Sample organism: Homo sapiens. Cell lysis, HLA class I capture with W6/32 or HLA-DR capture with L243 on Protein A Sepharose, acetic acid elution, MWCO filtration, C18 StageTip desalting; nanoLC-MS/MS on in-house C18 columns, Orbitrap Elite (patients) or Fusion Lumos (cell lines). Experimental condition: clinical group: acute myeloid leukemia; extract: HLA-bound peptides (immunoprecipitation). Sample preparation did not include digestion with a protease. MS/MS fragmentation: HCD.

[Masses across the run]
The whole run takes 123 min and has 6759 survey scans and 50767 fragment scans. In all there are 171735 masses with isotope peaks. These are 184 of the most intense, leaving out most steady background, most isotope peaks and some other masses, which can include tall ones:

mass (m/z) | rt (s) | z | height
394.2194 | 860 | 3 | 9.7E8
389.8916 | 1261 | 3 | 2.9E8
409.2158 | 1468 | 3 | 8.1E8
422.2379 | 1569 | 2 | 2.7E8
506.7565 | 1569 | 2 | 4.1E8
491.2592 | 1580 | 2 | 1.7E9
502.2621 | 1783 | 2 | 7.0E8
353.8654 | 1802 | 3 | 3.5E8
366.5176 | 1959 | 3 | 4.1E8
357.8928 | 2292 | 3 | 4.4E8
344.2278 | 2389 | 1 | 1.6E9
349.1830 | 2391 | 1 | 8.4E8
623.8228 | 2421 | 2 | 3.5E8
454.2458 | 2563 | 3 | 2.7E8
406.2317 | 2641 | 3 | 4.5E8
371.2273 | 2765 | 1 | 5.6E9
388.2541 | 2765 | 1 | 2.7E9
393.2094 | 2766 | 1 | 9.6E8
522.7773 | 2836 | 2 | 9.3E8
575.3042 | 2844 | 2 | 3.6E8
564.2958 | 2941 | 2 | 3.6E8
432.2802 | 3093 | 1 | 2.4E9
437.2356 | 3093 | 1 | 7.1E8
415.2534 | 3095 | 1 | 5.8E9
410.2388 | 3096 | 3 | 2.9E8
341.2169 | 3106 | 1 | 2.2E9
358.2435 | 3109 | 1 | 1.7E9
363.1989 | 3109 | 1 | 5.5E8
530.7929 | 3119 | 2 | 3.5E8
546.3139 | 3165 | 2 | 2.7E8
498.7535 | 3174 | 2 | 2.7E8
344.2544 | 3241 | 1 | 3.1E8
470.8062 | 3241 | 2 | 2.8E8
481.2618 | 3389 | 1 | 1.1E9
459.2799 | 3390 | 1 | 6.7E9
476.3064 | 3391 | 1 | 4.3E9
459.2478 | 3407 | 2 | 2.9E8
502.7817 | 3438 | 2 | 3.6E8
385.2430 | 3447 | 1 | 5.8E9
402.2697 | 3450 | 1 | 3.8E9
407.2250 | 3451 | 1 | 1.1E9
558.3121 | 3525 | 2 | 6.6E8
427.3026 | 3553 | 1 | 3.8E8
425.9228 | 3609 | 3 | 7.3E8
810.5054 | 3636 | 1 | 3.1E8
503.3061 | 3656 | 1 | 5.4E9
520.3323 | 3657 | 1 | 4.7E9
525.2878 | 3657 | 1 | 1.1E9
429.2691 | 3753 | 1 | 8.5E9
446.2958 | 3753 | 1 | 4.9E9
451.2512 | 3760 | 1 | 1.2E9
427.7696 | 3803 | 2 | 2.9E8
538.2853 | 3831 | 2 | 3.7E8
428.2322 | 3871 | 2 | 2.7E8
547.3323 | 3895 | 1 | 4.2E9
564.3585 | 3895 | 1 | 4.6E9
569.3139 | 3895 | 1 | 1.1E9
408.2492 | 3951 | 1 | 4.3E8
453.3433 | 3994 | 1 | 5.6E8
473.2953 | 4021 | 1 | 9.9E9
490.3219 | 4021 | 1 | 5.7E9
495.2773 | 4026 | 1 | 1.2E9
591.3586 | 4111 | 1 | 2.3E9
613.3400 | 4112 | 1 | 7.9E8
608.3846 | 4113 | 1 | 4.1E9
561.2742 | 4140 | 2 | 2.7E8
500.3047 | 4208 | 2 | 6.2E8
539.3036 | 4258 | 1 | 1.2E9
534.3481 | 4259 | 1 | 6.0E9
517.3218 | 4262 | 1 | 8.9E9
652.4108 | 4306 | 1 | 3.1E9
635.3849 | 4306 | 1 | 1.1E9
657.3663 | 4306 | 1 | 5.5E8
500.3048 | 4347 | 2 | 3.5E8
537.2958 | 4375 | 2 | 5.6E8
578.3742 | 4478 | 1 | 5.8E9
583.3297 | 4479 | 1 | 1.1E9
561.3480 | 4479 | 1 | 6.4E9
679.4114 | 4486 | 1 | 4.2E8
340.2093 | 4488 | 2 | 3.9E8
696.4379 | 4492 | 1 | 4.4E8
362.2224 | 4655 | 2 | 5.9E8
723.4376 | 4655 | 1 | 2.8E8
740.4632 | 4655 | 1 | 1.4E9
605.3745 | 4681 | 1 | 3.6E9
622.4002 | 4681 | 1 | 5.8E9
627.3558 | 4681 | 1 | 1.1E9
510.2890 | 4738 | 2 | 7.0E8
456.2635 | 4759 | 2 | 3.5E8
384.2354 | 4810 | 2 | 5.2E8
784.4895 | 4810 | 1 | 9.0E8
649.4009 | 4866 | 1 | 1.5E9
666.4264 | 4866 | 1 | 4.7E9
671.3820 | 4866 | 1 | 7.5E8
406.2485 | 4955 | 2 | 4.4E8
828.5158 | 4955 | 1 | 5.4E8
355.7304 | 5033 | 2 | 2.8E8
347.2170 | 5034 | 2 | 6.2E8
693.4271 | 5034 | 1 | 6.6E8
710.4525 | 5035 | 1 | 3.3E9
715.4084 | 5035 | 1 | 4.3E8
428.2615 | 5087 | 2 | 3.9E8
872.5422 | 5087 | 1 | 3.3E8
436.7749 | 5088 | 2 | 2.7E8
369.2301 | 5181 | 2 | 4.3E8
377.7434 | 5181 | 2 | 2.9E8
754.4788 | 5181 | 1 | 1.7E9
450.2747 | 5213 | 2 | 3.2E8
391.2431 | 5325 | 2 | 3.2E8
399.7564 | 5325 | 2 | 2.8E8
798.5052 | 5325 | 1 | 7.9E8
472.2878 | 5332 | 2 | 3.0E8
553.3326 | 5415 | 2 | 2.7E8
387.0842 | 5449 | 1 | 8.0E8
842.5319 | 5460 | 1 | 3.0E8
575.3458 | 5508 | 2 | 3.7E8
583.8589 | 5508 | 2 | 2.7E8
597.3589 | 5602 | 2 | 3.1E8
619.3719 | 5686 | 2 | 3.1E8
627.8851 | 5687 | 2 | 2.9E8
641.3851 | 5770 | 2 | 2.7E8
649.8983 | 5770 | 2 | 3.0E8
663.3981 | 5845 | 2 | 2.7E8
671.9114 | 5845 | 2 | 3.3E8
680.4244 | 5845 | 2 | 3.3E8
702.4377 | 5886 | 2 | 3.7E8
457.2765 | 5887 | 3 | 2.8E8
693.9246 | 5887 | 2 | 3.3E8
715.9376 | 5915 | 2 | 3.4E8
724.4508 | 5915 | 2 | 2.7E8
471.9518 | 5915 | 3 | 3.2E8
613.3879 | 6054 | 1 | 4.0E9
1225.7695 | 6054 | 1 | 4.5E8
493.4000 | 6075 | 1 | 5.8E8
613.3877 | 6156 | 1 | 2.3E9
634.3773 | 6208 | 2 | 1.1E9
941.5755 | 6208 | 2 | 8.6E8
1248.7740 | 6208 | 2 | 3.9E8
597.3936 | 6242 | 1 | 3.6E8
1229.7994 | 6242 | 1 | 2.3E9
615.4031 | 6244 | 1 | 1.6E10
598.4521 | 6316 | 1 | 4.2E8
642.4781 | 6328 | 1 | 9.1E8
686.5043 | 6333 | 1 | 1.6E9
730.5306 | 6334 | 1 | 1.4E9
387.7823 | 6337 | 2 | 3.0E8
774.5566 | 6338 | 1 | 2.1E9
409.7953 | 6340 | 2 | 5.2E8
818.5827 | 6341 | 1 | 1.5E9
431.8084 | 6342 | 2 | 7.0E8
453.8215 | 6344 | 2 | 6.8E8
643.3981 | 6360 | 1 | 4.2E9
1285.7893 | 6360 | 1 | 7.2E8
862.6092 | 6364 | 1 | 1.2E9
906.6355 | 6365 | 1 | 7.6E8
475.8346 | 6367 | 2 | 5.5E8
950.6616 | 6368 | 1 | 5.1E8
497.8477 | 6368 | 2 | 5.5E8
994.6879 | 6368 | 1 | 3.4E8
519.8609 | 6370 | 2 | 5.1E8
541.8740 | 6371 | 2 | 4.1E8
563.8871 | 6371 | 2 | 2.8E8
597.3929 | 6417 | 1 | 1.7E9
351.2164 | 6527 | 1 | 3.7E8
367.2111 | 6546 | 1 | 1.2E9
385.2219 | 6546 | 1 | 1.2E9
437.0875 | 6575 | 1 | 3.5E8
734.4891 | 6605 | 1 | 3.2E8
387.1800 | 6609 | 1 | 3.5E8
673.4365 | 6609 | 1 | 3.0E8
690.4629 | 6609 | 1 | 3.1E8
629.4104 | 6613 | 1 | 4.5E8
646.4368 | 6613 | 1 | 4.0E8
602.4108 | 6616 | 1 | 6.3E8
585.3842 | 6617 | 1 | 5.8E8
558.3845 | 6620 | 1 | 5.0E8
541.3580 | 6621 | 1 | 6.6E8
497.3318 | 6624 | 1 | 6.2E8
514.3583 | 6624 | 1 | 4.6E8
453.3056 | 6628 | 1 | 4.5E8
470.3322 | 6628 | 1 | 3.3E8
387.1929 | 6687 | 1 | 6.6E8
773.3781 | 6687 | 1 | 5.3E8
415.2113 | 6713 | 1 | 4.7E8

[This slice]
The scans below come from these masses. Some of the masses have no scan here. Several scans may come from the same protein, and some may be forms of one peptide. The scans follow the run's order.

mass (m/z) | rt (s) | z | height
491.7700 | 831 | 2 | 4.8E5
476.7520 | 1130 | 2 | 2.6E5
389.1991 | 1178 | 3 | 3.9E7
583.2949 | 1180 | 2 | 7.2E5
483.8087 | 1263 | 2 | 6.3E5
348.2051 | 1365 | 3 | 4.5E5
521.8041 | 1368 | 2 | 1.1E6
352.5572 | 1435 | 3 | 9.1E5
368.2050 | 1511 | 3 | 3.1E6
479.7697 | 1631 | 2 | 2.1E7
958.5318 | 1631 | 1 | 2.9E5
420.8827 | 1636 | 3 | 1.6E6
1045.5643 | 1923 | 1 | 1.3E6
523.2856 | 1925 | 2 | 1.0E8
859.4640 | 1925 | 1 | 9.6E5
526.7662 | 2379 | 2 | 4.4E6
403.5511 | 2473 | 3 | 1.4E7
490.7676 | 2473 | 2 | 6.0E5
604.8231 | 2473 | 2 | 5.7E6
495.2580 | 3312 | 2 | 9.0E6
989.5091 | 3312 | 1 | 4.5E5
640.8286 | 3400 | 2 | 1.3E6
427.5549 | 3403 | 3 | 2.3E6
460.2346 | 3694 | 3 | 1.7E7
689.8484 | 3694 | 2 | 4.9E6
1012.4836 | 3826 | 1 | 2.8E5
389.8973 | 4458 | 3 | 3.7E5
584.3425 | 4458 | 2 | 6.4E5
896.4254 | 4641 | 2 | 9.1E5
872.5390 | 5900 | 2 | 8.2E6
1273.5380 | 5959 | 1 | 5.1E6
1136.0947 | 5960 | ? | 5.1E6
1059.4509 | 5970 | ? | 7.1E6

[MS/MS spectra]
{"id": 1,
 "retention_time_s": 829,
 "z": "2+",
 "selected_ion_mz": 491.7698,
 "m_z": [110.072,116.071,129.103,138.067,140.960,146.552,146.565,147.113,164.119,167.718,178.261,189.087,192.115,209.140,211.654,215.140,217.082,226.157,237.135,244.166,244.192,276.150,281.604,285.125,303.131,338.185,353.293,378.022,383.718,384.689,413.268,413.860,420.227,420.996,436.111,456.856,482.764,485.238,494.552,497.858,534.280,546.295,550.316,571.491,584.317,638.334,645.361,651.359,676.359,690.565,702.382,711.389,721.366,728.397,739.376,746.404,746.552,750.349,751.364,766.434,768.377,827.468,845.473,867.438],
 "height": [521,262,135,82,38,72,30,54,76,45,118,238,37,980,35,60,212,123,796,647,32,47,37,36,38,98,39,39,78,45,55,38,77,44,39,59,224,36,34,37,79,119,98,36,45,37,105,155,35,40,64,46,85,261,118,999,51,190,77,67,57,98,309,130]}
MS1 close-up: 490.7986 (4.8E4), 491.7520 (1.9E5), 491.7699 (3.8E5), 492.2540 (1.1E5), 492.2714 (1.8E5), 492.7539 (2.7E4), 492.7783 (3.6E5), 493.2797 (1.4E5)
Peak annotations: 147.113 (y1), 244.166 (y2), 546.295 (y6), 645.361 (y7), 746.404 (y8), 845.473 (y9), 237.135 (b2), 338.185 (b3), 638.334 (b7), 739.376 (b8), 129.103 (y1-H2O), 226.157 (y2-H2O), 728.397 (y8-H2O), 827.468 (y9-H2O), 721.366 (b8-H2O), 209.140 (a2), 482.764 (p-H2O 2+), 303.131 (int SGGT), 110.072 (immonium H)
Best candidate: HVTVSGGTPK - 0.99

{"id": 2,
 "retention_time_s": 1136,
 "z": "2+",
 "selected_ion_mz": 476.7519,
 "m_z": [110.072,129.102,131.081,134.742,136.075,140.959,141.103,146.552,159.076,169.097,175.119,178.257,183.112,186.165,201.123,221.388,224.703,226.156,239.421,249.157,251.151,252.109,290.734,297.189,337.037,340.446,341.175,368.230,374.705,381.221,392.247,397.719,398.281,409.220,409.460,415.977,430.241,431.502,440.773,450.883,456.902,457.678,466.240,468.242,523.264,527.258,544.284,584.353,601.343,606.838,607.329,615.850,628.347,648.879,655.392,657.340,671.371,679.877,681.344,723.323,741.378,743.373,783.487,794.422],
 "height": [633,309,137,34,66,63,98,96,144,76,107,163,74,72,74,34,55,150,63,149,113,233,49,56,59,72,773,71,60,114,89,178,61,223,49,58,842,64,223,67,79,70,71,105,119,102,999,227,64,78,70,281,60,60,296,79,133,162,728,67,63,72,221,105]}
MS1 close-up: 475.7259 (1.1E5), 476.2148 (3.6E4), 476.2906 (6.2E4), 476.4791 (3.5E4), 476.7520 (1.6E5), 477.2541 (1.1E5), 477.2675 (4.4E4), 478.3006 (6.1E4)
Peak annotations: 175.119 (y1), 430.241 (y4), 544.284 (y5), 681.344 (y6), 341.175 (y6 2+), 794.422 (y7), 397.719 (y7 2+), 159.076 (b2), 409.220 (b4), 523.264 (b5), 527.258 (y5-NH3), 131.081 (a2), 468.242 (p-NH3 2+), 251.151 (int IH), 252.109 (int HN), 110.072 (immonium H)
Best candidate: SAIHNPTGR - 0.99

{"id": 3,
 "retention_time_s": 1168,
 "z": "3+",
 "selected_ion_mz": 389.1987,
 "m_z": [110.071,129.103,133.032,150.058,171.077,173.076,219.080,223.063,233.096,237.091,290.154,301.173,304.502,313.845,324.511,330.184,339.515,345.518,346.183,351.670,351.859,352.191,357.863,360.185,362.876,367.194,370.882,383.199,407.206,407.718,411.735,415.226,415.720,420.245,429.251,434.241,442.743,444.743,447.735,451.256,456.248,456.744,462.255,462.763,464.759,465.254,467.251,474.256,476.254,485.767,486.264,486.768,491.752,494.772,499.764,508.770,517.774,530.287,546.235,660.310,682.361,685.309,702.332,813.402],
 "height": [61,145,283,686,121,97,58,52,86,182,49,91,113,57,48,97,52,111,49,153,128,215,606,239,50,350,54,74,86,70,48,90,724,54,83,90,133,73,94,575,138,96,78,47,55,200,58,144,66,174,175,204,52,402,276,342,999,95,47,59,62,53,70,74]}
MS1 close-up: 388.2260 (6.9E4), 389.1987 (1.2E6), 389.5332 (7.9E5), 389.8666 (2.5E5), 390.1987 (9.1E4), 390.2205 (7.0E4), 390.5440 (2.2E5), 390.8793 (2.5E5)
Peak annotations: 150.058 (y1), 237.091 (y2), 517.774 (y8 2+), 345.518 (y8 3+), 546.235 (b4), 702.332 (b5), 351.670 (b5 2+), 415.720 (b6 2+), 465.254 (b7 2+), 508.770 (b8 2+), 219.080 (y2-H2O), 444.743 (y7-NH3 2+), 685.309 (b5-NH3), 813.402 (b6-NH3), 407.206 (b6-NH3 2+), 456.248 (b7-H2O 2+), 456.744 (b7-NH3 2+), 499.764 (b8-H2O 2+), 233.096 (a2), 383.199 (p-H2O 3+)
Best candidate: MERERKVSM - 0.99

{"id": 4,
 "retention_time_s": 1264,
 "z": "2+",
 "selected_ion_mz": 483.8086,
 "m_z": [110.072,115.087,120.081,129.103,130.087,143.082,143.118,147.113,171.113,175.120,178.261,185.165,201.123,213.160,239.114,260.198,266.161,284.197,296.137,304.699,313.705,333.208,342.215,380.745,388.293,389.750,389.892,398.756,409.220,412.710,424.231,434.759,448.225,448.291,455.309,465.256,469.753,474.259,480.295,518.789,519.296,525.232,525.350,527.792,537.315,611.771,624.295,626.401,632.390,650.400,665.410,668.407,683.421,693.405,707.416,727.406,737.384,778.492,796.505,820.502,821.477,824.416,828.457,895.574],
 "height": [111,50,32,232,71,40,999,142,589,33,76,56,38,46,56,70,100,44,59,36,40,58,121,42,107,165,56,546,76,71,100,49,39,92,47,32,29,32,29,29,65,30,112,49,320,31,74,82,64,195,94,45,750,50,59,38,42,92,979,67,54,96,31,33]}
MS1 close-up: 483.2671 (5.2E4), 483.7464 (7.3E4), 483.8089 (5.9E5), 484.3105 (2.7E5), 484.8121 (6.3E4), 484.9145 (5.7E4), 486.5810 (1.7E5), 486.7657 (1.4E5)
Peak annotations: 147.113 (y1), 260.198 (y2), 388.293 (y3), 525.350 (y4), 626.401 (y5), 313.705 (y5 2+), 683.421 (y6), 342.215 (y6 2+), 796.505 (y7), 398.756 (y7 2+), 895.574 (y8), 448.291 (y8 2+), 171.113 (b2), 284.197 (b3), 707.416 (b7), 820.502 (b8), 129.103 (y1-H2O), 130.087 (y1-NH3), 304.699 (y5-H2O 2+), 665.410 (y6-H2O), 333.208 (y6-H2O 2+), 778.492 (y7-H2O), 389.750 (y7-H2O 2+), 143.118 (a2), 185.165 (int VL-CO), 213.160 (int VL), 239.114 (int TH), 266.161 (int HK), 296.137 (int GTH), 409.220 (int LGTH), 424.231 (int GTHK), 480.295 (int THKL), 110.072 (immonium H)
Best candidate: AVLGTHKLK - 0.99

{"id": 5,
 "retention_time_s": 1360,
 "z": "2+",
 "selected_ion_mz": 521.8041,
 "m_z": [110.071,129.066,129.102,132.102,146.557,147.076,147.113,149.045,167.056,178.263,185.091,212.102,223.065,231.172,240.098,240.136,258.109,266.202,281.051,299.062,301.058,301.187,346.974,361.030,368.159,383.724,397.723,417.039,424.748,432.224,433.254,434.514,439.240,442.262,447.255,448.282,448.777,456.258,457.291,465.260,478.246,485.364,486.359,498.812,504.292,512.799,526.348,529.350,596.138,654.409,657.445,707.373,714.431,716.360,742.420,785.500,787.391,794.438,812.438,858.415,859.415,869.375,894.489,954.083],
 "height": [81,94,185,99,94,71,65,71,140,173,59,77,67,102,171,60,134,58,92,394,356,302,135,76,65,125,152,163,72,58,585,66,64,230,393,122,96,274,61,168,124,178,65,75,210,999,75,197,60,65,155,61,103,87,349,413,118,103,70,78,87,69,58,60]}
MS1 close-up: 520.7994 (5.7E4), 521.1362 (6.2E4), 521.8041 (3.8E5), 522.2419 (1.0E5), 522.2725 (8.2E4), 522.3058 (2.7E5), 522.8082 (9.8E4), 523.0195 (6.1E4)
Peak annotations: 132.102 (y1), 231.172 (y2), 529.350 (y5), 657.445 (y6), 785.500 (y7), 457.291 (y8 2+), 258.109 (b2), 812.438 (b7), 456.258 (b8 2+), 448.777 (y8-NH3 2+), 240.098 (b2-H2O), 368.159 (b3-H2O), 794.438 (b7-H2O), 397.723 (b7-H2O 2+), 894.489 (b8-NH3), 447.255 (b8-H2O 2+), 512.799 (p-H2O 2+)
Best candidate: EQQKRAAVL - 0.95

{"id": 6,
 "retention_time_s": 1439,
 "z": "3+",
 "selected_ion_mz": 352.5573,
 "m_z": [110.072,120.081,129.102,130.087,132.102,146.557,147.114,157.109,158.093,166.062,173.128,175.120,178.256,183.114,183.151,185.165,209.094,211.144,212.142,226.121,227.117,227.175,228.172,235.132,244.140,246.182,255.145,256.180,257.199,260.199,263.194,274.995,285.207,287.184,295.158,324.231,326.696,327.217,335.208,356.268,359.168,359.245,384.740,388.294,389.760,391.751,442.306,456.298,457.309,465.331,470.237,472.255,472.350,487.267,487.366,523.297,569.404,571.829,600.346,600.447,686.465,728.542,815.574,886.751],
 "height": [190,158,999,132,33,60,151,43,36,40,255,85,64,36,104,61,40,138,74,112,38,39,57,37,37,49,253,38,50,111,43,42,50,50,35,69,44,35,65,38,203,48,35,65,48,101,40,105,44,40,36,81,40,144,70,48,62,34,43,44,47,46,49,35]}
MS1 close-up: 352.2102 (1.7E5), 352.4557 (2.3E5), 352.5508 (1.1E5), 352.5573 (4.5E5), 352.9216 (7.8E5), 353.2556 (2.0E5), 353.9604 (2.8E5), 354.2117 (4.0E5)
Peak annotations: 147.114 (y1), 246.182 (y2), 472.350 (y4), 569.404 (y5), 285.207 (y5 2+), 244.140 (b2), 359.168 (b3), 487.267 (b4), 129.102 (y1-H2O), 130.087 (y1-NH3), 228.172 (y2-H2O), 227.117 (b2-NH3), 470.237 (b4-NH3), 235.132 (b4-H2O 2+)
Best candidate: RSDKPLLVK - 0.99

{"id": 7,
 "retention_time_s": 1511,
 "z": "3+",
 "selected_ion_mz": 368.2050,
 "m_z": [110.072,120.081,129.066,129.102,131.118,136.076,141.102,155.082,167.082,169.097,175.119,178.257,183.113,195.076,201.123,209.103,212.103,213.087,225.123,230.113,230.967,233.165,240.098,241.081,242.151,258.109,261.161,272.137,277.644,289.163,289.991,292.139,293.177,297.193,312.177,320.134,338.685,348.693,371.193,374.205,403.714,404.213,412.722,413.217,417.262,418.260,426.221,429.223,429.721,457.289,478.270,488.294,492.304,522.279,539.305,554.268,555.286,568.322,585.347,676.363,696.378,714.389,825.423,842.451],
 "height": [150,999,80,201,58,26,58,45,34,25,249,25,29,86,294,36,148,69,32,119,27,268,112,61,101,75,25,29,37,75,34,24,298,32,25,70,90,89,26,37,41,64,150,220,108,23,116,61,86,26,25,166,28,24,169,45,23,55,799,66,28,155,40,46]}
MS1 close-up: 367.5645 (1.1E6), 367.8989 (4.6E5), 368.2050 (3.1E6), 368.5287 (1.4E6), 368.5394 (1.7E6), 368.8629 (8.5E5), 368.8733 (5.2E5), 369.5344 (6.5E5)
Peak annotations: 175.119 (y1), 289.163 (y2), 417.262 (y3), 488.294 (y4), 585.347 (y5), 293.177 (y5 2+), 714.389 (y6), 842.451 (y7), 478.270 (y8 2+), 261.161 (b2), 272.137 (y2-NH3), 568.322 (y5-NH3), 696.378 (y6-H2O), 348.693 (y6-H2O 2+), 825.423 (y7-NH3), 412.722 (y7-H2O 2+), 413.217 (y7-NH3 2+), 233.165 (a2), 141.102 (int PA-CO), 169.097 (int PA), 230.113 (int QE-CO), 240.098 (int QE-H2O), 242.151 (int IQ), 258.109 (int QE), 297.193 (int PAK), 371.193 (int IQE), 120.081 (immonium F)
Best candidate: FIQEPAKNR - 0.99

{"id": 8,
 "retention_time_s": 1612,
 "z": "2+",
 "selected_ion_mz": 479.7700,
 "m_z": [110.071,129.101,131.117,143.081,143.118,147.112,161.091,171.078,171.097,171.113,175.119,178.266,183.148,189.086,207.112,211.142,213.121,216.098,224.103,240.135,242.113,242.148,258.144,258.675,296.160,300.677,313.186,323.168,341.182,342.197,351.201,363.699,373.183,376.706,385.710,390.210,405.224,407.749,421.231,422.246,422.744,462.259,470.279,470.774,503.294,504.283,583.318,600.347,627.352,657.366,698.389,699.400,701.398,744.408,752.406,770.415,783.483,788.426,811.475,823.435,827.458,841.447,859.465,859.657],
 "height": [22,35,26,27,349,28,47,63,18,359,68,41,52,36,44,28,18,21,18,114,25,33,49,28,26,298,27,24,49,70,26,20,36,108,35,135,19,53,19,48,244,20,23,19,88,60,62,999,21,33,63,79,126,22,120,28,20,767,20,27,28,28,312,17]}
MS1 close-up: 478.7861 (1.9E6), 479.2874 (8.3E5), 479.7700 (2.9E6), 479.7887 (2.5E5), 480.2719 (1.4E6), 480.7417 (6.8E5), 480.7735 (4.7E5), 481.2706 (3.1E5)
Peak annotations: 175.119 (y1), 390.210 (y3), 503.294 (y4), 600.347 (y5), 300.677 (y5 2+), 701.398 (y6), 351.201 (y6 2+), 788.426 (y7), 859.465 (y8), 171.113 (b2), 258.144 (b3), 373.183 (y3-NH3), 583.318 (y5-NH3), 342.197 (y6-H2O 2+), 770.415 (y7-H2O), 385.710 (y7-H2O 2+), 841.447 (y8-H2O), 421.231 (y8-H2O 2+), 240.135 (b3-H2O), 341.182 (b4-H2O), 143.118 (a2), 161.091 (int ST-CO), 171.078 (int ST-H2O), 183.148 (int PI-CO), 189.086 (int ST), 211.142 (int PI), 216.098 (int SQ)
Best candidate: VASTPISQR - 0.99

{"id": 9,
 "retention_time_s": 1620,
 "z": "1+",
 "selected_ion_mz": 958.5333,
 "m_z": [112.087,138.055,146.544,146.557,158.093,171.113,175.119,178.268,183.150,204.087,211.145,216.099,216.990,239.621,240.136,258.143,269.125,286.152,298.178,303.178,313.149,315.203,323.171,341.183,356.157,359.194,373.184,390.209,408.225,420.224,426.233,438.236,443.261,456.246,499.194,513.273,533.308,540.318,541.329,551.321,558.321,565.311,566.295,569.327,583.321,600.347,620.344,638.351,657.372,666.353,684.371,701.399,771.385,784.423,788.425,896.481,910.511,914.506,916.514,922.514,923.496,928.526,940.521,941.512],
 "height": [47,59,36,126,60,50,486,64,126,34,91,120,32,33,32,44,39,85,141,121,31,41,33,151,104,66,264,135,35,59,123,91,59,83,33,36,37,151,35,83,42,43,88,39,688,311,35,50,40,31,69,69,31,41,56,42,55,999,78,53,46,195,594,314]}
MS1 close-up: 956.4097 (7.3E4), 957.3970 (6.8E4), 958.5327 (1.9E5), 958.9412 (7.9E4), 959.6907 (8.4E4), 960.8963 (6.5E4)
The same neutral mass as scan 8, at another charge and at about the same time. Recurring here: that scan's b2, b3, y1, y3, y5, y6 and y7.
Peak annotations: 175.119 (y1), 303.178 (y2), 390.209 (y3), 600.347 (y5), 701.399 (y6), 788.425 (y7), 171.113 (b2), 258.143 (b3), 359.194 (b4), 456.246 (b5), 569.327 (b6), 784.423 (b8), 583.321 (y5-NH3), 684.371 (y6-NH3), 341.183 (b4-H2O), 438.236 (b5-H2O), 551.321 (b6-H2O), 638.351 (b7-H2O), 940.521 (p-H2O), 941.512 (p-NH3), 183.150 (int PI-CO), 211.145 (int PI), 216.099 (int SQ), 298.178 (int PIS), 426.233 (int PISQ), 112.087 (immonium R-NH3)
Best candidate: VASTPISQR - 0.99

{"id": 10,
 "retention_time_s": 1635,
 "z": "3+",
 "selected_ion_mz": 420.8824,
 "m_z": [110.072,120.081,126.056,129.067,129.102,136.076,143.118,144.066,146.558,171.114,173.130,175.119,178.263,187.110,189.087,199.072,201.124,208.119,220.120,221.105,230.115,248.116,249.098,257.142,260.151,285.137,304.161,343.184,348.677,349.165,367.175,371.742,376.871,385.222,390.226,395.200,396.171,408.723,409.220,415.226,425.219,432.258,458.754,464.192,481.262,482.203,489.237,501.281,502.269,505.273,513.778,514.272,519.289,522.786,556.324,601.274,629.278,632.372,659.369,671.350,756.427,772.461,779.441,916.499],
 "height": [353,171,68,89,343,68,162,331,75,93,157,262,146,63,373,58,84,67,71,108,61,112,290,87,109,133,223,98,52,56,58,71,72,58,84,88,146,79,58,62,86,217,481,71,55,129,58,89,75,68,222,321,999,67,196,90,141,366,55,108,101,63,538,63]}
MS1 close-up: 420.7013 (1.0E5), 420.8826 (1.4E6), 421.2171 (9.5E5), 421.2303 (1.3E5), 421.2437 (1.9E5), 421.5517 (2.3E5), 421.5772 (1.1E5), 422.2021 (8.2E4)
Peak annotations: 175.119 (y1), 304.161 (y2), 432.258 (y3), 519.289 (y4), 260.151 (y4 2+), 632.372 (y5), 779.441 (y6), 390.226 (y6 2+), 916.499 (y7), 458.754 (y7 2+), 522.786 (y8 2+), 482.203 (b4), 629.278 (b5), 415.226 (y3-NH3), 208.119 (y3-NH3 2+), 501.281 (y4-H2O), 502.269 (y4-NH3), 513.778 (y8-H2O 2+), 514.272 (y8-NH3 2+), 199.072 (b2-H2O), 464.192 (b4-H2O), 189.087 (a2), 601.274 (a5), 173.130 (int IS-CO), 201.124 (int IS), 230.115 (int TQ), 257.142 (int HF-CO), 285.137 (int HF), 349.165 (int TQH-H2O), 367.175 (int TQH), 110.072 (immonium H), 120.081 (immonium F)
Best candidate: DTQHFISKER - 0.99

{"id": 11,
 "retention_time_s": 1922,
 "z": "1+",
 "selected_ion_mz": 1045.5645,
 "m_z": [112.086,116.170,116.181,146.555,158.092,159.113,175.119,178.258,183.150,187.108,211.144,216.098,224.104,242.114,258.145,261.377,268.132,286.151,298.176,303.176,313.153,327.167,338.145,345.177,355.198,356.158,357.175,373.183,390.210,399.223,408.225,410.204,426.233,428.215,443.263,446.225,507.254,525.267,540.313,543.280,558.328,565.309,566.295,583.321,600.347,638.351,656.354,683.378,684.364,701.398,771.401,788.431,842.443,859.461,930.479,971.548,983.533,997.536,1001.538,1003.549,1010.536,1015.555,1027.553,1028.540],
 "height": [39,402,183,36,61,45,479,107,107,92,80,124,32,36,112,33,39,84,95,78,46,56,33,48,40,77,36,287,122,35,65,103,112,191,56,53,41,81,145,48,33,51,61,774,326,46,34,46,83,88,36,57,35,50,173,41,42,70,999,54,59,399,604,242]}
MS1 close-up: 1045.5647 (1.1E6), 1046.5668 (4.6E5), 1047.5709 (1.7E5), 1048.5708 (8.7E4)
Relative to scan 9, this peptide measures about 87.03 Da heavier. Recurring here: that scan's y1, y2, y3, y5, y6 and y7. Moved by the same mass: that scan's b2 to 258.145 (b3 here), b3 to 345.177 (b4 here), b4 to 446.225 (b5 here), b5 to 543.280 (b6 here).
Peak annotations: 175.119 (y1), 303.176 (y2), 390.210 (y3), 600.347 (y5), 701.398 (y6), 788.431 (y7), 859.461 (y8), 187.108 (b2), 258.145 (b3), 345.177 (b4), 446.225 (b5), 543.280 (b6), 583.321 (y5-NH3), 683.378 (y6-H2O), 684.364 (y6-NH3), 771.401 (y7-NH3), 842.443 (y8-NH3), 428.215 (b5-H2O), 525.267 (b6-H2O), 638.351 (b7-H2O), 159.113 (a2), 1027.553 (p-H2O), 1028.540 (p-NH3), 183.150 (int PI-CO), 211.144 (int PI), 216.098 (int SQ), 298.176 (int PIS), 357.175 (int ASTP), 399.223 (int STPI), 426.233 (int PISQ), 112.086 (immonium R-NH3)
Best candidate: SVASTPISQR - 0.99

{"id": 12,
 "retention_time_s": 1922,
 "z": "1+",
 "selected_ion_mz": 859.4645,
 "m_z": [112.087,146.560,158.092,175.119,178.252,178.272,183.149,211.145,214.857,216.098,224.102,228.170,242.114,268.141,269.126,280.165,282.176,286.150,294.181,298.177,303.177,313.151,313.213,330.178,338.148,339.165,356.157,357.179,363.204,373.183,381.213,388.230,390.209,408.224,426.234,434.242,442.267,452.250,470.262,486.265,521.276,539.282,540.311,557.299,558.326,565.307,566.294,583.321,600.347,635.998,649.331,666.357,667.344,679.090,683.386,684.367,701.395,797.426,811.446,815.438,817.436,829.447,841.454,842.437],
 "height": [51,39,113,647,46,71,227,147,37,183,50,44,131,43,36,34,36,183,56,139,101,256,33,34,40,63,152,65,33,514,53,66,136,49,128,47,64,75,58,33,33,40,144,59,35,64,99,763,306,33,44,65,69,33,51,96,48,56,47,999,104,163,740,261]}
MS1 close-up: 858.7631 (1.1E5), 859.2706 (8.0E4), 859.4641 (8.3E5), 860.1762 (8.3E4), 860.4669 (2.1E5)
Against scan 8, this peptide measures about 99.07 Da lighter. Recurring here: that scan's y1, y3, y5 and y6.
Peak annotations: 175.119 (y1), 303.177 (y2), 390.209 (y3), 600.347 (y5), 701.395 (y6), 357.179 (b4), 470.262 (b5), 557.299 (b6), 486.265 (y4-NH3), 583.321 (y5-NH3), 683.386 (y6-H2O), 684.367 (y6-NH3), 339.165 (b4-H2O), 452.250 (b5-H2O), 539.282 (b6-H2O), 667.344 (b7-H2O), 442.267 (a5), 841.454 (p-H2O), 842.437 (p-NH3), 183.149 (int PI-CO), 211.145 (int PI), 216.098 (int SQ), 280.165 (int PIS-H2O), 298.177 (int PIS), 426.234 (int PISQ), 112.087 (immonium R-NH3)
Best candidate: ASTPISQR - 0.99

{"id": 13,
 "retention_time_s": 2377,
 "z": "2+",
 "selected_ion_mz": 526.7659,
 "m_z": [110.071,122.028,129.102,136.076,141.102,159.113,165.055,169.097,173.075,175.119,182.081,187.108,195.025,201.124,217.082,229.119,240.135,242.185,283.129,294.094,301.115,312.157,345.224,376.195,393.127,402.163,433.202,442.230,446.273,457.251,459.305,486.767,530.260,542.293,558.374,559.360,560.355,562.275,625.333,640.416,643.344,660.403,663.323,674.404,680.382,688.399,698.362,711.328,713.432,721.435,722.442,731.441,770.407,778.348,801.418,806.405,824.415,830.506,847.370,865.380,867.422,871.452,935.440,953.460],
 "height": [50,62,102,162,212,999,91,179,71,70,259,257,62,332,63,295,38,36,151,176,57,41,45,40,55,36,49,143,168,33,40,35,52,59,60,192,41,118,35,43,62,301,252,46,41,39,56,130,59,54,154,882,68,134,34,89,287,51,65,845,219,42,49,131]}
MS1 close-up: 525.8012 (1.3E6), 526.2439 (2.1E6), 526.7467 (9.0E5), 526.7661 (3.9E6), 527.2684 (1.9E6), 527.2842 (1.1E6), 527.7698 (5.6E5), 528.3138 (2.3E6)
Peak annotations: 182.081 (y1), 283.129 (y2), 711.328 (y6), 824.415 (y7), 953.460 (y8), 229.119 (b2), 770.407 (b7), 871.452 (b8), 806.405 (y7-H2O), 935.440 (y8-H2O), 201.124 (a2), 301.115 (int NGE), 402.163 (int NGET), 136.076 (immonium Y)
Best candidate: VELKNGETY - 0.99
Another precursor seems to contribute: SVSDTWNSR, 2+, precursor 526.24. Ions: 175.119 (y1), 187.108 (b2), 376.195 (y3), 562.275 (y4), 663.323 (y5), 778.348 (y6), 865.380 (y7)

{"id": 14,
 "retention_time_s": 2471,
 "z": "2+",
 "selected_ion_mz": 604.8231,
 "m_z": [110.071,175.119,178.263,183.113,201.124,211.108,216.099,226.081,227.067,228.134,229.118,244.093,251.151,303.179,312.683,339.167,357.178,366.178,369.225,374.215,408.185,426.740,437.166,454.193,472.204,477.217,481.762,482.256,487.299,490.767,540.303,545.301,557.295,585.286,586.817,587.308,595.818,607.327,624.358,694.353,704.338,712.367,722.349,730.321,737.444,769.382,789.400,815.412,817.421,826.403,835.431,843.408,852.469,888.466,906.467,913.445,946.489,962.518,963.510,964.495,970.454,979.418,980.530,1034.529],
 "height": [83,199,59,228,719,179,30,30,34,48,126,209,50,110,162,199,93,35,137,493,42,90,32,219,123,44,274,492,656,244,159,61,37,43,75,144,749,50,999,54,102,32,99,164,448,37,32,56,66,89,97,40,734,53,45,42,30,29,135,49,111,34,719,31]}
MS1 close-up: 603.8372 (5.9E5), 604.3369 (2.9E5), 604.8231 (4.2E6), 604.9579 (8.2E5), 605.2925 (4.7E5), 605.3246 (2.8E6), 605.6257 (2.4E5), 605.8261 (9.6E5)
Peak annotations: 175.119 (y1), 303.179 (y2), 374.215 (y3), 487.299 (y4), 624.358 (y5), 312.683 (y5 2+), 737.444 (y6), 369.225 (y6 2+), 852.469 (y7), 426.740 (y7 2+), 980.530 (y8), 490.767 (y8 2+), 540.303 (y9 2+), 229.118 (b2), 357.178 (b3), 472.204 (b4), 585.286 (b5), 722.349 (b6), 835.431 (b7), 906.467 (b8), 1034.529 (b9), 607.327 (y5-NH3), 962.518 (y8-H2O), 963.510 (y8-NH3), 481.762 (y8-H2O 2+), 482.256 (y8-NH3 2+), 211.108 (b2-H2O), 339.167 (b3-H2O), 454.193 (b4-H2O), 704.338 (b6-H2O), 817.421 (b7-H2O), 888.466 (b8-H2O), 201.124 (a2), 557.295 (a5), 694.353 (a6), 595.818 (p-H2O 2+), 216.099 (int QD-CO), 228.134 (int VQ), 244.093 (int QD), 251.151 (int LH), 366.178 (int DLH), 110.071 (immonium H)
Best candidate: EVQDLHLAQR - 0.99

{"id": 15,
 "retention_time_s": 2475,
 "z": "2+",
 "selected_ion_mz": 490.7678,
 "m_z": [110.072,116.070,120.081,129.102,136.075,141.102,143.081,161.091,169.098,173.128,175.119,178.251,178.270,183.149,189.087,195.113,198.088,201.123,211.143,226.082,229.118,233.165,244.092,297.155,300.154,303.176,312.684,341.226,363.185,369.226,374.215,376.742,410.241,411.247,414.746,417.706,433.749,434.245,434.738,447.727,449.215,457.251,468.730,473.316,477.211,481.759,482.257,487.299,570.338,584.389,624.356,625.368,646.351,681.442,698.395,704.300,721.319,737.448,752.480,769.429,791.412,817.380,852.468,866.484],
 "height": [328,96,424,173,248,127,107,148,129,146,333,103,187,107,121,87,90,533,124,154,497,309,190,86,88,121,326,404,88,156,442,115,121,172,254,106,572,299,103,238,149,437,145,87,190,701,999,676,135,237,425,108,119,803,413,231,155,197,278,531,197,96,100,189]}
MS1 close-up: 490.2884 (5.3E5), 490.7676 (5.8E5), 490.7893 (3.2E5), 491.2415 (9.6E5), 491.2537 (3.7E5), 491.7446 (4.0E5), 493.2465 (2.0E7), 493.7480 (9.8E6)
Against scan 14, the neutral mass is about 228.11 Da lighter. Recurring here: scan 14's y2, y3, y4, y5, y5 2+, y6, y6 2+ and y7. Moved by the same mass: that scan's b4 to 244.092 (b2 here).
Peak annotations: 175.119 (y1), 303.176 (y2), 374.215 (y3), 487.299 (y4), 624.356 (y5), 312.684 (y5 2+), 737.448 (y6), 369.226 (y6 2+), 852.468 (y7), 244.092 (b2), 226.082 (b2-H2O), 477.211 (b4-NH3), 481.759 (p-H2O 2+), 482.257 (p-NH3 2+), 110.072 (immonium H)
Best candidate: QDLHLAQR - 0.99
Another precursor seems to contribute: IPAGAIPQGR, 2+, precursor 490.29. Ions: 211.143 (b2), 410.241 (b5), 457.251 (y4), 570.338 (y5), 698.395 (y7), 769.429 (y8), 866.484 (y9)

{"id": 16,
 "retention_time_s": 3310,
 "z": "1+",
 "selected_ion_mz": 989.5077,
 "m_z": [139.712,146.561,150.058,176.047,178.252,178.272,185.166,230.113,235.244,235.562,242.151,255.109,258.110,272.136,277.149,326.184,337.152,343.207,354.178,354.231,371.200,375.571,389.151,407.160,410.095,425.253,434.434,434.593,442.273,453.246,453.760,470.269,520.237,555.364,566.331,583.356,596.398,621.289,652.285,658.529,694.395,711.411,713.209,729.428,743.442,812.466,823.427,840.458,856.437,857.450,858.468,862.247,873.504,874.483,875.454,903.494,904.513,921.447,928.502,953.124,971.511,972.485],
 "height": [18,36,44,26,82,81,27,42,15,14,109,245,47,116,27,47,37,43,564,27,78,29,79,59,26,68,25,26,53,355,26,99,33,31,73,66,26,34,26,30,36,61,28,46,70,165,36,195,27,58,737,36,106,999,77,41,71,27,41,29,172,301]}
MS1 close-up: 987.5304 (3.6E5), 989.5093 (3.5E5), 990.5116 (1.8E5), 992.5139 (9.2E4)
Peak annotations: 150.058 (y1), 407.160 (y3), 520.237 (y4), 874.483 (y7), 272.136 (b2), 371.200 (b3), 470.269 (b4), 583.356 (b5), 711.411 (b6), 840.458 (b7), 389.151 (y3-H2O), 857.450 (y7-NH3), 453.246 (b4-NH3), 566.331 (b5-NH3), 694.395 (b6-NH3), 823.427 (b7-NH3), 343.207 (a3), 555.364 (a5), 812.466 (a7), 971.511 (p-H2O), 972.485 (p-NH3), 230.113 (int QE-CO), 242.151 (int IQ), 258.110 (int QE)
Best candidate: DRVVIQEM - 0.99

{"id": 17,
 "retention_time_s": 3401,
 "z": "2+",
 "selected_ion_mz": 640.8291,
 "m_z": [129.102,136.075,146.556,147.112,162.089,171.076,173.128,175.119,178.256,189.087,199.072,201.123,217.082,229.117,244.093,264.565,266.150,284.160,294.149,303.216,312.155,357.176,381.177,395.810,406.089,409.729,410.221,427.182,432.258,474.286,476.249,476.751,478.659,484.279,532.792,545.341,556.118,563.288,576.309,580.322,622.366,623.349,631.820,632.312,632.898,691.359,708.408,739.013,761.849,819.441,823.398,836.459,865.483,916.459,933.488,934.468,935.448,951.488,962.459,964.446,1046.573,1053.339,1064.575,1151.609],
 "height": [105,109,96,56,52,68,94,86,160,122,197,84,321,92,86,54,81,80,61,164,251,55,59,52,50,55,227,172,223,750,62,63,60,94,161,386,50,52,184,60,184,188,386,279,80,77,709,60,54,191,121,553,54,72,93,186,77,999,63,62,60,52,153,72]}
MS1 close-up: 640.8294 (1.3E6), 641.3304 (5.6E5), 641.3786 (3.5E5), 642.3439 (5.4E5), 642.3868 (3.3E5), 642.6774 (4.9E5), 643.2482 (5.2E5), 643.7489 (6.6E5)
Peak annotations: 147.112 (y1), 303.216 (y2), 432.258 (y3), 545.341 (y4), 708.408 (y5), 836.459 (y6), 951.488 (y7), 476.249 (y7 2+), 1064.575 (y8), 532.792 (y8 2+), 1151.609 (y9), 576.309 (y9 2+), 217.082 (b2), 129.102 (y1-H2O), 819.441 (y6-NH3), 409.729 (y6-H2O 2+), 410.221 (y6-NH3 2+), 933.488 (y7-H2O), 934.468 (y7-NH3), 1046.573 (y8-H2O), 199.072 (b2-H2O), 312.155 (b3-H2O), 427.182 (b4-H2O), 189.087 (a2), 631.820 (p-H2O 2+), 632.312 (p-NH3 2+), 173.128 (int SI-CO), 201.123 (int SI), 229.117 (int ID), 244.093 (int DQ), 357.176 (int IDQ), 136.075 (immonium Y), 476.751 (y7 2+ iso1)
Best candidate: ESIDQYIERK - 0.99

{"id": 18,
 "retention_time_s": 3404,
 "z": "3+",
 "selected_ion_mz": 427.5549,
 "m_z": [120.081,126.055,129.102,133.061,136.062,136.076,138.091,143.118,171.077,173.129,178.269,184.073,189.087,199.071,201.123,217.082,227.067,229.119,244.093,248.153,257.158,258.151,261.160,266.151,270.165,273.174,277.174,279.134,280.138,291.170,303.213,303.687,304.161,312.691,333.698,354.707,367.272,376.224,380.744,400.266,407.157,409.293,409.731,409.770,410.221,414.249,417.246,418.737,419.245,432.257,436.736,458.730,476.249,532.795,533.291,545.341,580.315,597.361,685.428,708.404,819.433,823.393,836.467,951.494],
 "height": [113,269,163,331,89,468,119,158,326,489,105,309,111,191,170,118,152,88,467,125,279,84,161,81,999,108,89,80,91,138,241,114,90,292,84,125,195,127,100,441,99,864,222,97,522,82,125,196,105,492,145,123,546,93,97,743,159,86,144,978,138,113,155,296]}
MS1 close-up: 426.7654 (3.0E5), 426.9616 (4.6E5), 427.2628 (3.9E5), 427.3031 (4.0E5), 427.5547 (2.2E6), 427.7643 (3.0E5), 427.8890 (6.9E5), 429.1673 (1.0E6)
The same neutral mass as scan 17, at another charge and at about the same time. Shared peaks include that scan's y2, y3, y4, y5, y6, y7, y7 2+ and y8 2+.
Peak annotations: 303.213 (y2), 432.257 (y3), 545.341 (y4), 273.174 (y4 2+), 708.404 (y5), 354.707 (y5 2+), 836.467 (y6), 418.737 (y6 2+), 951.494 (y7), 476.249 (y7 2+), 532.795 (y8 2+), 217.082 (b2), 129.102 (y1-H2O), 414.249 (y3-H2O), 819.433 (y6-NH3), 409.731 (y6-H2O 2+), 410.221 (y6-NH3 2+), 199.071 (b2-H2O), 189.087 (a2), 407.157 (int DQY), 136.076 (immonium Y)
Best candidate: ESIDQYIERK - 0.99

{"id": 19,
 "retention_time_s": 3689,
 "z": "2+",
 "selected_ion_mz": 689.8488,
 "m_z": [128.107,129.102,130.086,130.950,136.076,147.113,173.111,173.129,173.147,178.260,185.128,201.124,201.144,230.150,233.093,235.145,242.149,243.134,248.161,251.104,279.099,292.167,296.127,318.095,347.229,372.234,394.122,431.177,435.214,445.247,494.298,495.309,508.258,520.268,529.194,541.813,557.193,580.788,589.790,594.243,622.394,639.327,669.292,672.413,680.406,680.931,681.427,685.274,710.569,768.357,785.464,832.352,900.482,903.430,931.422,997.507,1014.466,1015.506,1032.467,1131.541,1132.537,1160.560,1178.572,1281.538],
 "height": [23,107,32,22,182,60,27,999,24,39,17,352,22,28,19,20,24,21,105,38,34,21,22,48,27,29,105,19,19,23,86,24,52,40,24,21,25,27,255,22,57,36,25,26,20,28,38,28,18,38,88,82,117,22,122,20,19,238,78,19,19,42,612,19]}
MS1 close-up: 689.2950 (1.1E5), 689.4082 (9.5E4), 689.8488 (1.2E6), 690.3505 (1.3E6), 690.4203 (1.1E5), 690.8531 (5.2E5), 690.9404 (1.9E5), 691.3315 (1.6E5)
Peak annotations: 147.113 (y1), 248.161 (y2), 347.229 (y3), 494.298 (y4), 622.394 (y5), 785.464 (y6), 900.482 (y7), 1015.506 (y8), 508.258 (y8 2+), 1178.572 (y9), 589.790 (y9 2+), 639.327 (y10 2+), 201.124 (b2), 594.243 (b5), 1032.467 (b8), 1131.541 (b9), 129.102 (y1-H2O), 130.086 (y1-NH3), 230.150 (y2-H2O), 997.507 (y8-H2O), 1160.560 (y9-H2O), 580.788 (y9-H2O 2+), 1014.466 (b8-H2O), 173.129 (a2), 251.104 (int YD-CO), 279.099 (int YD), 292.167 (int YK), 394.122 (int YDD), 136.076 (immonium Y), 1132.537 (b9 iso1)
Best candidate: TVYDDYKFVTK - 0.99

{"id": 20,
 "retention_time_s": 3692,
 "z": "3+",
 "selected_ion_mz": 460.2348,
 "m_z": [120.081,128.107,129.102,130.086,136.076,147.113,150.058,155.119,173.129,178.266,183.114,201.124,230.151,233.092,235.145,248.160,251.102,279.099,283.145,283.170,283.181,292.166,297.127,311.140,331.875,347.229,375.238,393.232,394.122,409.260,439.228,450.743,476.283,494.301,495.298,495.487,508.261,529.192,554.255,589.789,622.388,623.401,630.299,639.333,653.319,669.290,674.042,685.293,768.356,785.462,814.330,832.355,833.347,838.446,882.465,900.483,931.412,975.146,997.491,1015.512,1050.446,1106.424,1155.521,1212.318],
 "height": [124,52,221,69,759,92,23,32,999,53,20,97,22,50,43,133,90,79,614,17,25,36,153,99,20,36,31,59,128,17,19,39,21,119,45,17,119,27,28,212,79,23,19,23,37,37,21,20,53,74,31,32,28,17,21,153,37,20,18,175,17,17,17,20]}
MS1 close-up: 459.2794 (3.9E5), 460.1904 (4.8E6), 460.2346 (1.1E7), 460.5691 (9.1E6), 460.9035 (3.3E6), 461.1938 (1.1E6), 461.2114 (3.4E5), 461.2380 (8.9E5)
Same neutral mass as scan 19, in a different charge state and at about the same time. The peaks in common include scan 19's y4, y5, y6, y7, y8, y8 2+, y9 2+ and y10 2+.
Peak annotations: 147.113 (y1), 248.160 (y2), 347.229 (y3), 494.301 (y4), 622.388 (y5), 785.462 (y6), 393.232 (y6 2+), 900.483 (y7), 450.743 (y7 2+), 1015.512 (y8), 508.261 (y8 2+), 589.789 (y9 2+), 639.333 (y10 2+), 201.124 (b2), 129.102 (y1-H2O), 130.086 (y1-NH3), 230.151 (y2-H2O), 476.283 (y4-H2O), 882.465 (y7-H2O), 997.491 (y8-H2O), 183.114 (b2-H2O), 173.129 (a2), 251.102 (int YD-CO), 279.099 (int YD), 292.166 (int YK), 375.238 (int KFV), 394.122 (int YDD), 120.081 (immonium F), 136.076 (immonium Y)
Best candidate: TVYDDYKFVTK - 0.99

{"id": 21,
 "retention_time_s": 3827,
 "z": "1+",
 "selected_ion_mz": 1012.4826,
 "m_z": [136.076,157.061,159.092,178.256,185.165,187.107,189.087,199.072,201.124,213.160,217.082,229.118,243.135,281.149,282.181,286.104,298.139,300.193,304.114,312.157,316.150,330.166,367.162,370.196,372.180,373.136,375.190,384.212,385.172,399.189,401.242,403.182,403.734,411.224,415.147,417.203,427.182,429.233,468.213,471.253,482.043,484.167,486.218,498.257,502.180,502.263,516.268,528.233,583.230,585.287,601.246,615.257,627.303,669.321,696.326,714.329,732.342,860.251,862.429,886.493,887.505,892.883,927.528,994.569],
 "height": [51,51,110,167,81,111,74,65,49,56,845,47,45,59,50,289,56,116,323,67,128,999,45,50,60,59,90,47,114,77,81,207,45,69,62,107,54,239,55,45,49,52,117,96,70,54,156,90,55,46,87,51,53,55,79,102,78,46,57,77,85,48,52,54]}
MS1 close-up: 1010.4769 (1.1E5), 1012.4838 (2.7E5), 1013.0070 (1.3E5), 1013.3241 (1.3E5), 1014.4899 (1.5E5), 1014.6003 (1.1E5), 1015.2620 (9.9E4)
Peak annotations: 281.149 (y2), 217.082 (b2), 330.166 (b3), 429.233 (b4), 516.268 (b5), 732.342 (b7), 411.224 (b4-H2O), 498.257 (b5-H2O), 585.287 (b6-H2O), 714.329 (b7-H2O), 189.087 (a2), 401.242 (a4), 282.181 (int LVS-H2O), 286.104 (int SSE-H2O), 298.139 (int SEV-H2O), 300.193 (int LVS), 304.114 (int SSE), 316.150 (int SEV), 403.182 (int VSSE), 136.076 (immonium Y)
Best candidate: SELVSSEVY - 0.95

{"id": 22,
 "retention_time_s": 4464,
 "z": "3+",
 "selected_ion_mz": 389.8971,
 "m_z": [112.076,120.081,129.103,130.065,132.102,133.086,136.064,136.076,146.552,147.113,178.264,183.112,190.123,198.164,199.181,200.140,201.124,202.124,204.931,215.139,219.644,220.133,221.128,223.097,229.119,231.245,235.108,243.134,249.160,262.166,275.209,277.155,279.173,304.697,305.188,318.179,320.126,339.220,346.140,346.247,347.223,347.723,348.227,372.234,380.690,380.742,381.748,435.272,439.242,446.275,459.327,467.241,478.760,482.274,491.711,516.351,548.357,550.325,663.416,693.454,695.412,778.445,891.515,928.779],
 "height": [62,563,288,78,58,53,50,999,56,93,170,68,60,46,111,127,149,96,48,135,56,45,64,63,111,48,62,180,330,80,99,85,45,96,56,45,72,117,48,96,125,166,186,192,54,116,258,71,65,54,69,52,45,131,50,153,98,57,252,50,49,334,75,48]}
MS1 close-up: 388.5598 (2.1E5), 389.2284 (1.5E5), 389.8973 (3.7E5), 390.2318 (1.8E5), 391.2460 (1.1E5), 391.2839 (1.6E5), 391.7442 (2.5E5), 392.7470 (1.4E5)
Peak annotations: 147.113 (y1), 275.209 (y2), 346.247 (y3), 459.327 (y4), 516.351 (y5), 663.416 (y6), 778.445 (y7), 891.515 (y8), 446.275 (y8 2+), 277.155 (b2), 129.103 (y1-H2O), 372.234 (b3-H2O), 249.160 (a2), 200.140 (int AK), 201.124 (int ID-CO), 229.119 (int ID), 318.179 (int FGL), 320.126 (int DFG), 120.081 (immonium F), 136.076 (immonium Y)
Best candidate: YIIDFGLAKK - 0.99

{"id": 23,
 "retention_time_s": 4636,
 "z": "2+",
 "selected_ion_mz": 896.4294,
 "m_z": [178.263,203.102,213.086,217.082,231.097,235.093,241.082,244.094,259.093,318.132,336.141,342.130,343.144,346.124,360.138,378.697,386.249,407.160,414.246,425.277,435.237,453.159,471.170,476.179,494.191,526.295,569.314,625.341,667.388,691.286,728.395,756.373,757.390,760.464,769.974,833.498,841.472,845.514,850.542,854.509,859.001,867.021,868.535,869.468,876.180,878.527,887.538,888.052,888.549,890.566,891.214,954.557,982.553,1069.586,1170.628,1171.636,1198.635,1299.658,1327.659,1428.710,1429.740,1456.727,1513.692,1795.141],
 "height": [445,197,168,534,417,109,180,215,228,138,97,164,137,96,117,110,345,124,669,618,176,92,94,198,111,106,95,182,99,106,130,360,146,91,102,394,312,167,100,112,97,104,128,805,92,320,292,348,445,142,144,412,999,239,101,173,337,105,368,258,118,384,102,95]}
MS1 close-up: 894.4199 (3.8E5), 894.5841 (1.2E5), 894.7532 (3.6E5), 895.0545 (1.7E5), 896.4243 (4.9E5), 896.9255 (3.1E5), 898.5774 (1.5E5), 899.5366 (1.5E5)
Peak annotations: 235.093 (y2), 336.141 (y3), 414.246 (b4), 625.341 (b6), 869.468 (b8), 435.237 (b8 2+), 982.553 (b9), 1069.586 (b10), 1198.635 (b11), 1327.659 (b12), 1456.727 (b13), 217.082 (y2-H2O), 318.132 (y3-H2O), 526.295 (b10-H2O 2+), 386.249 (a4), 841.472 (a8), 954.557 (a9), 1170.628 (a11), 1428.710 (a13), 342.130 (int EET-H2O), 343.144 (int PNM), 346.124 (int SEE), 360.138 (int EET), 569.314 (int PNMLL)
Best candidate: SRGIPNMLLSEEETES - 0.99

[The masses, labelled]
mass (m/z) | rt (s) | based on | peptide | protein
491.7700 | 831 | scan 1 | HVTVSGGTPK | NUSAP1
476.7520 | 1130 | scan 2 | SAIHNPTGR | PRMT5
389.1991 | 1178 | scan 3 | MERERKVSM | CSNK1D
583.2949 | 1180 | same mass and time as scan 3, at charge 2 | MERERKVSM | CSNK1D
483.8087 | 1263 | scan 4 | AVLGTHKLK | NUSAP1
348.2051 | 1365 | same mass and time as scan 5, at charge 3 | EQQKRAAVL | SF3B2
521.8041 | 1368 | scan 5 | EQQKRAAVL | SF3B2
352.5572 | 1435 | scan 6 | RSDKPLLVK | NOL10
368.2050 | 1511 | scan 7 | FIQEPAKNR | PRMT5
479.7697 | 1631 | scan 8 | VASTPISQR | NUSAP1
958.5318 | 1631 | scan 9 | VASTPISQR | NUSAP1
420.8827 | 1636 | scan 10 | DTQHFISKER | HEATR1
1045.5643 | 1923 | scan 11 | SVASTPISQR | NUSAP1
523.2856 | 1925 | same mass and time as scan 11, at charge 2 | SVASTPISQR | NUSAP1
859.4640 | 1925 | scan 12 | ASTPISQR | NUSAP1
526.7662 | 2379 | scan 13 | VELKNGETY | LSM4
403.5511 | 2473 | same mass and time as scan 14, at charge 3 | EVQDLHLAQR | MBOAT7
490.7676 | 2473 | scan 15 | QDLHLAQR | MBOAT7
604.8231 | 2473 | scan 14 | EVQDLHLAQR | MBOAT7
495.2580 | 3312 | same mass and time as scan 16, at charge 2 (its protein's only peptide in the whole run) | DRVVIQEM | RFC3 (rests on one peptide)
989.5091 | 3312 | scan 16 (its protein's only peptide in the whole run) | DRVVIQEM | RFC3 (rests on one peptide)
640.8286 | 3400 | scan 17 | ESIDQYIERK | NUSAP1
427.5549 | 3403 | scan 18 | ESIDQYIERK | NUSAP1
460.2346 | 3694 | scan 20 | TVYDDYKFVTK | NOL10
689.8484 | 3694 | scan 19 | TVYDDYKFVTK | NOL10
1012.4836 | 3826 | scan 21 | SELVSSEVY | HEATR1
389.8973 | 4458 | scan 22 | YIIDFGLAKK | CSNK1D (or a close relative)
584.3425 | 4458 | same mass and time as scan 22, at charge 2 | YIIDFGLAKK | CSNK1D (or a close relative)
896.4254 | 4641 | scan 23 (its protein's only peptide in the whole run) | SRGIPNMLLSEEETES | TRMT112 (rests on one peptide)
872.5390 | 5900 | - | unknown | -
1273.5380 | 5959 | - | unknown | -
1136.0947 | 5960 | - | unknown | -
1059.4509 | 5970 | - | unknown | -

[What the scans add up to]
- Scans 1, 4, 8, 9, 11, 12, 17 and 18: 6 peptides of Nucleolar and spindle-associated protein 1 (NUSAP1, Q9BXS6). These scans cover residues 197-206, 240-249, 307-316 and 319-327 of its 441 residues.
- Scans 2 and 7: 2 peptides of Protein arginine N-methyltransferase 5 (PRMT5, O14744). These scans cover residues 54-62 and 623-631 of its 637 residues.
- Scans 3 and 22: 2 peptides of Casein kinase I isoform delta (CSNK1D, P48730). These scans cover residues 146-155 and 363-371 of its 415 residues. 1 of the peptides could also come from a close relative.
- Scans 6, 19 and 20: 2 peptides of Nucleolar protein 10 (NOL10, Q9BSC4). These scans cover residues 259-267 and 368-378 of its 688 residues.
- Scans 10 and 21: 2 peptides of HEAT repeat-containing protein 1 (HEATR1, Q9H583). These scans cover residues 1748-1756 and 2006-2015 of its 2144 residues.
- Scans 14 and 15: 2 peptides of Membrane-bound acylglycerophosphatidylinositol O-acyltransferase MBOAT7 (MBOAT7, Q96N66). These scans cover residues 118-127 of its 472 residues.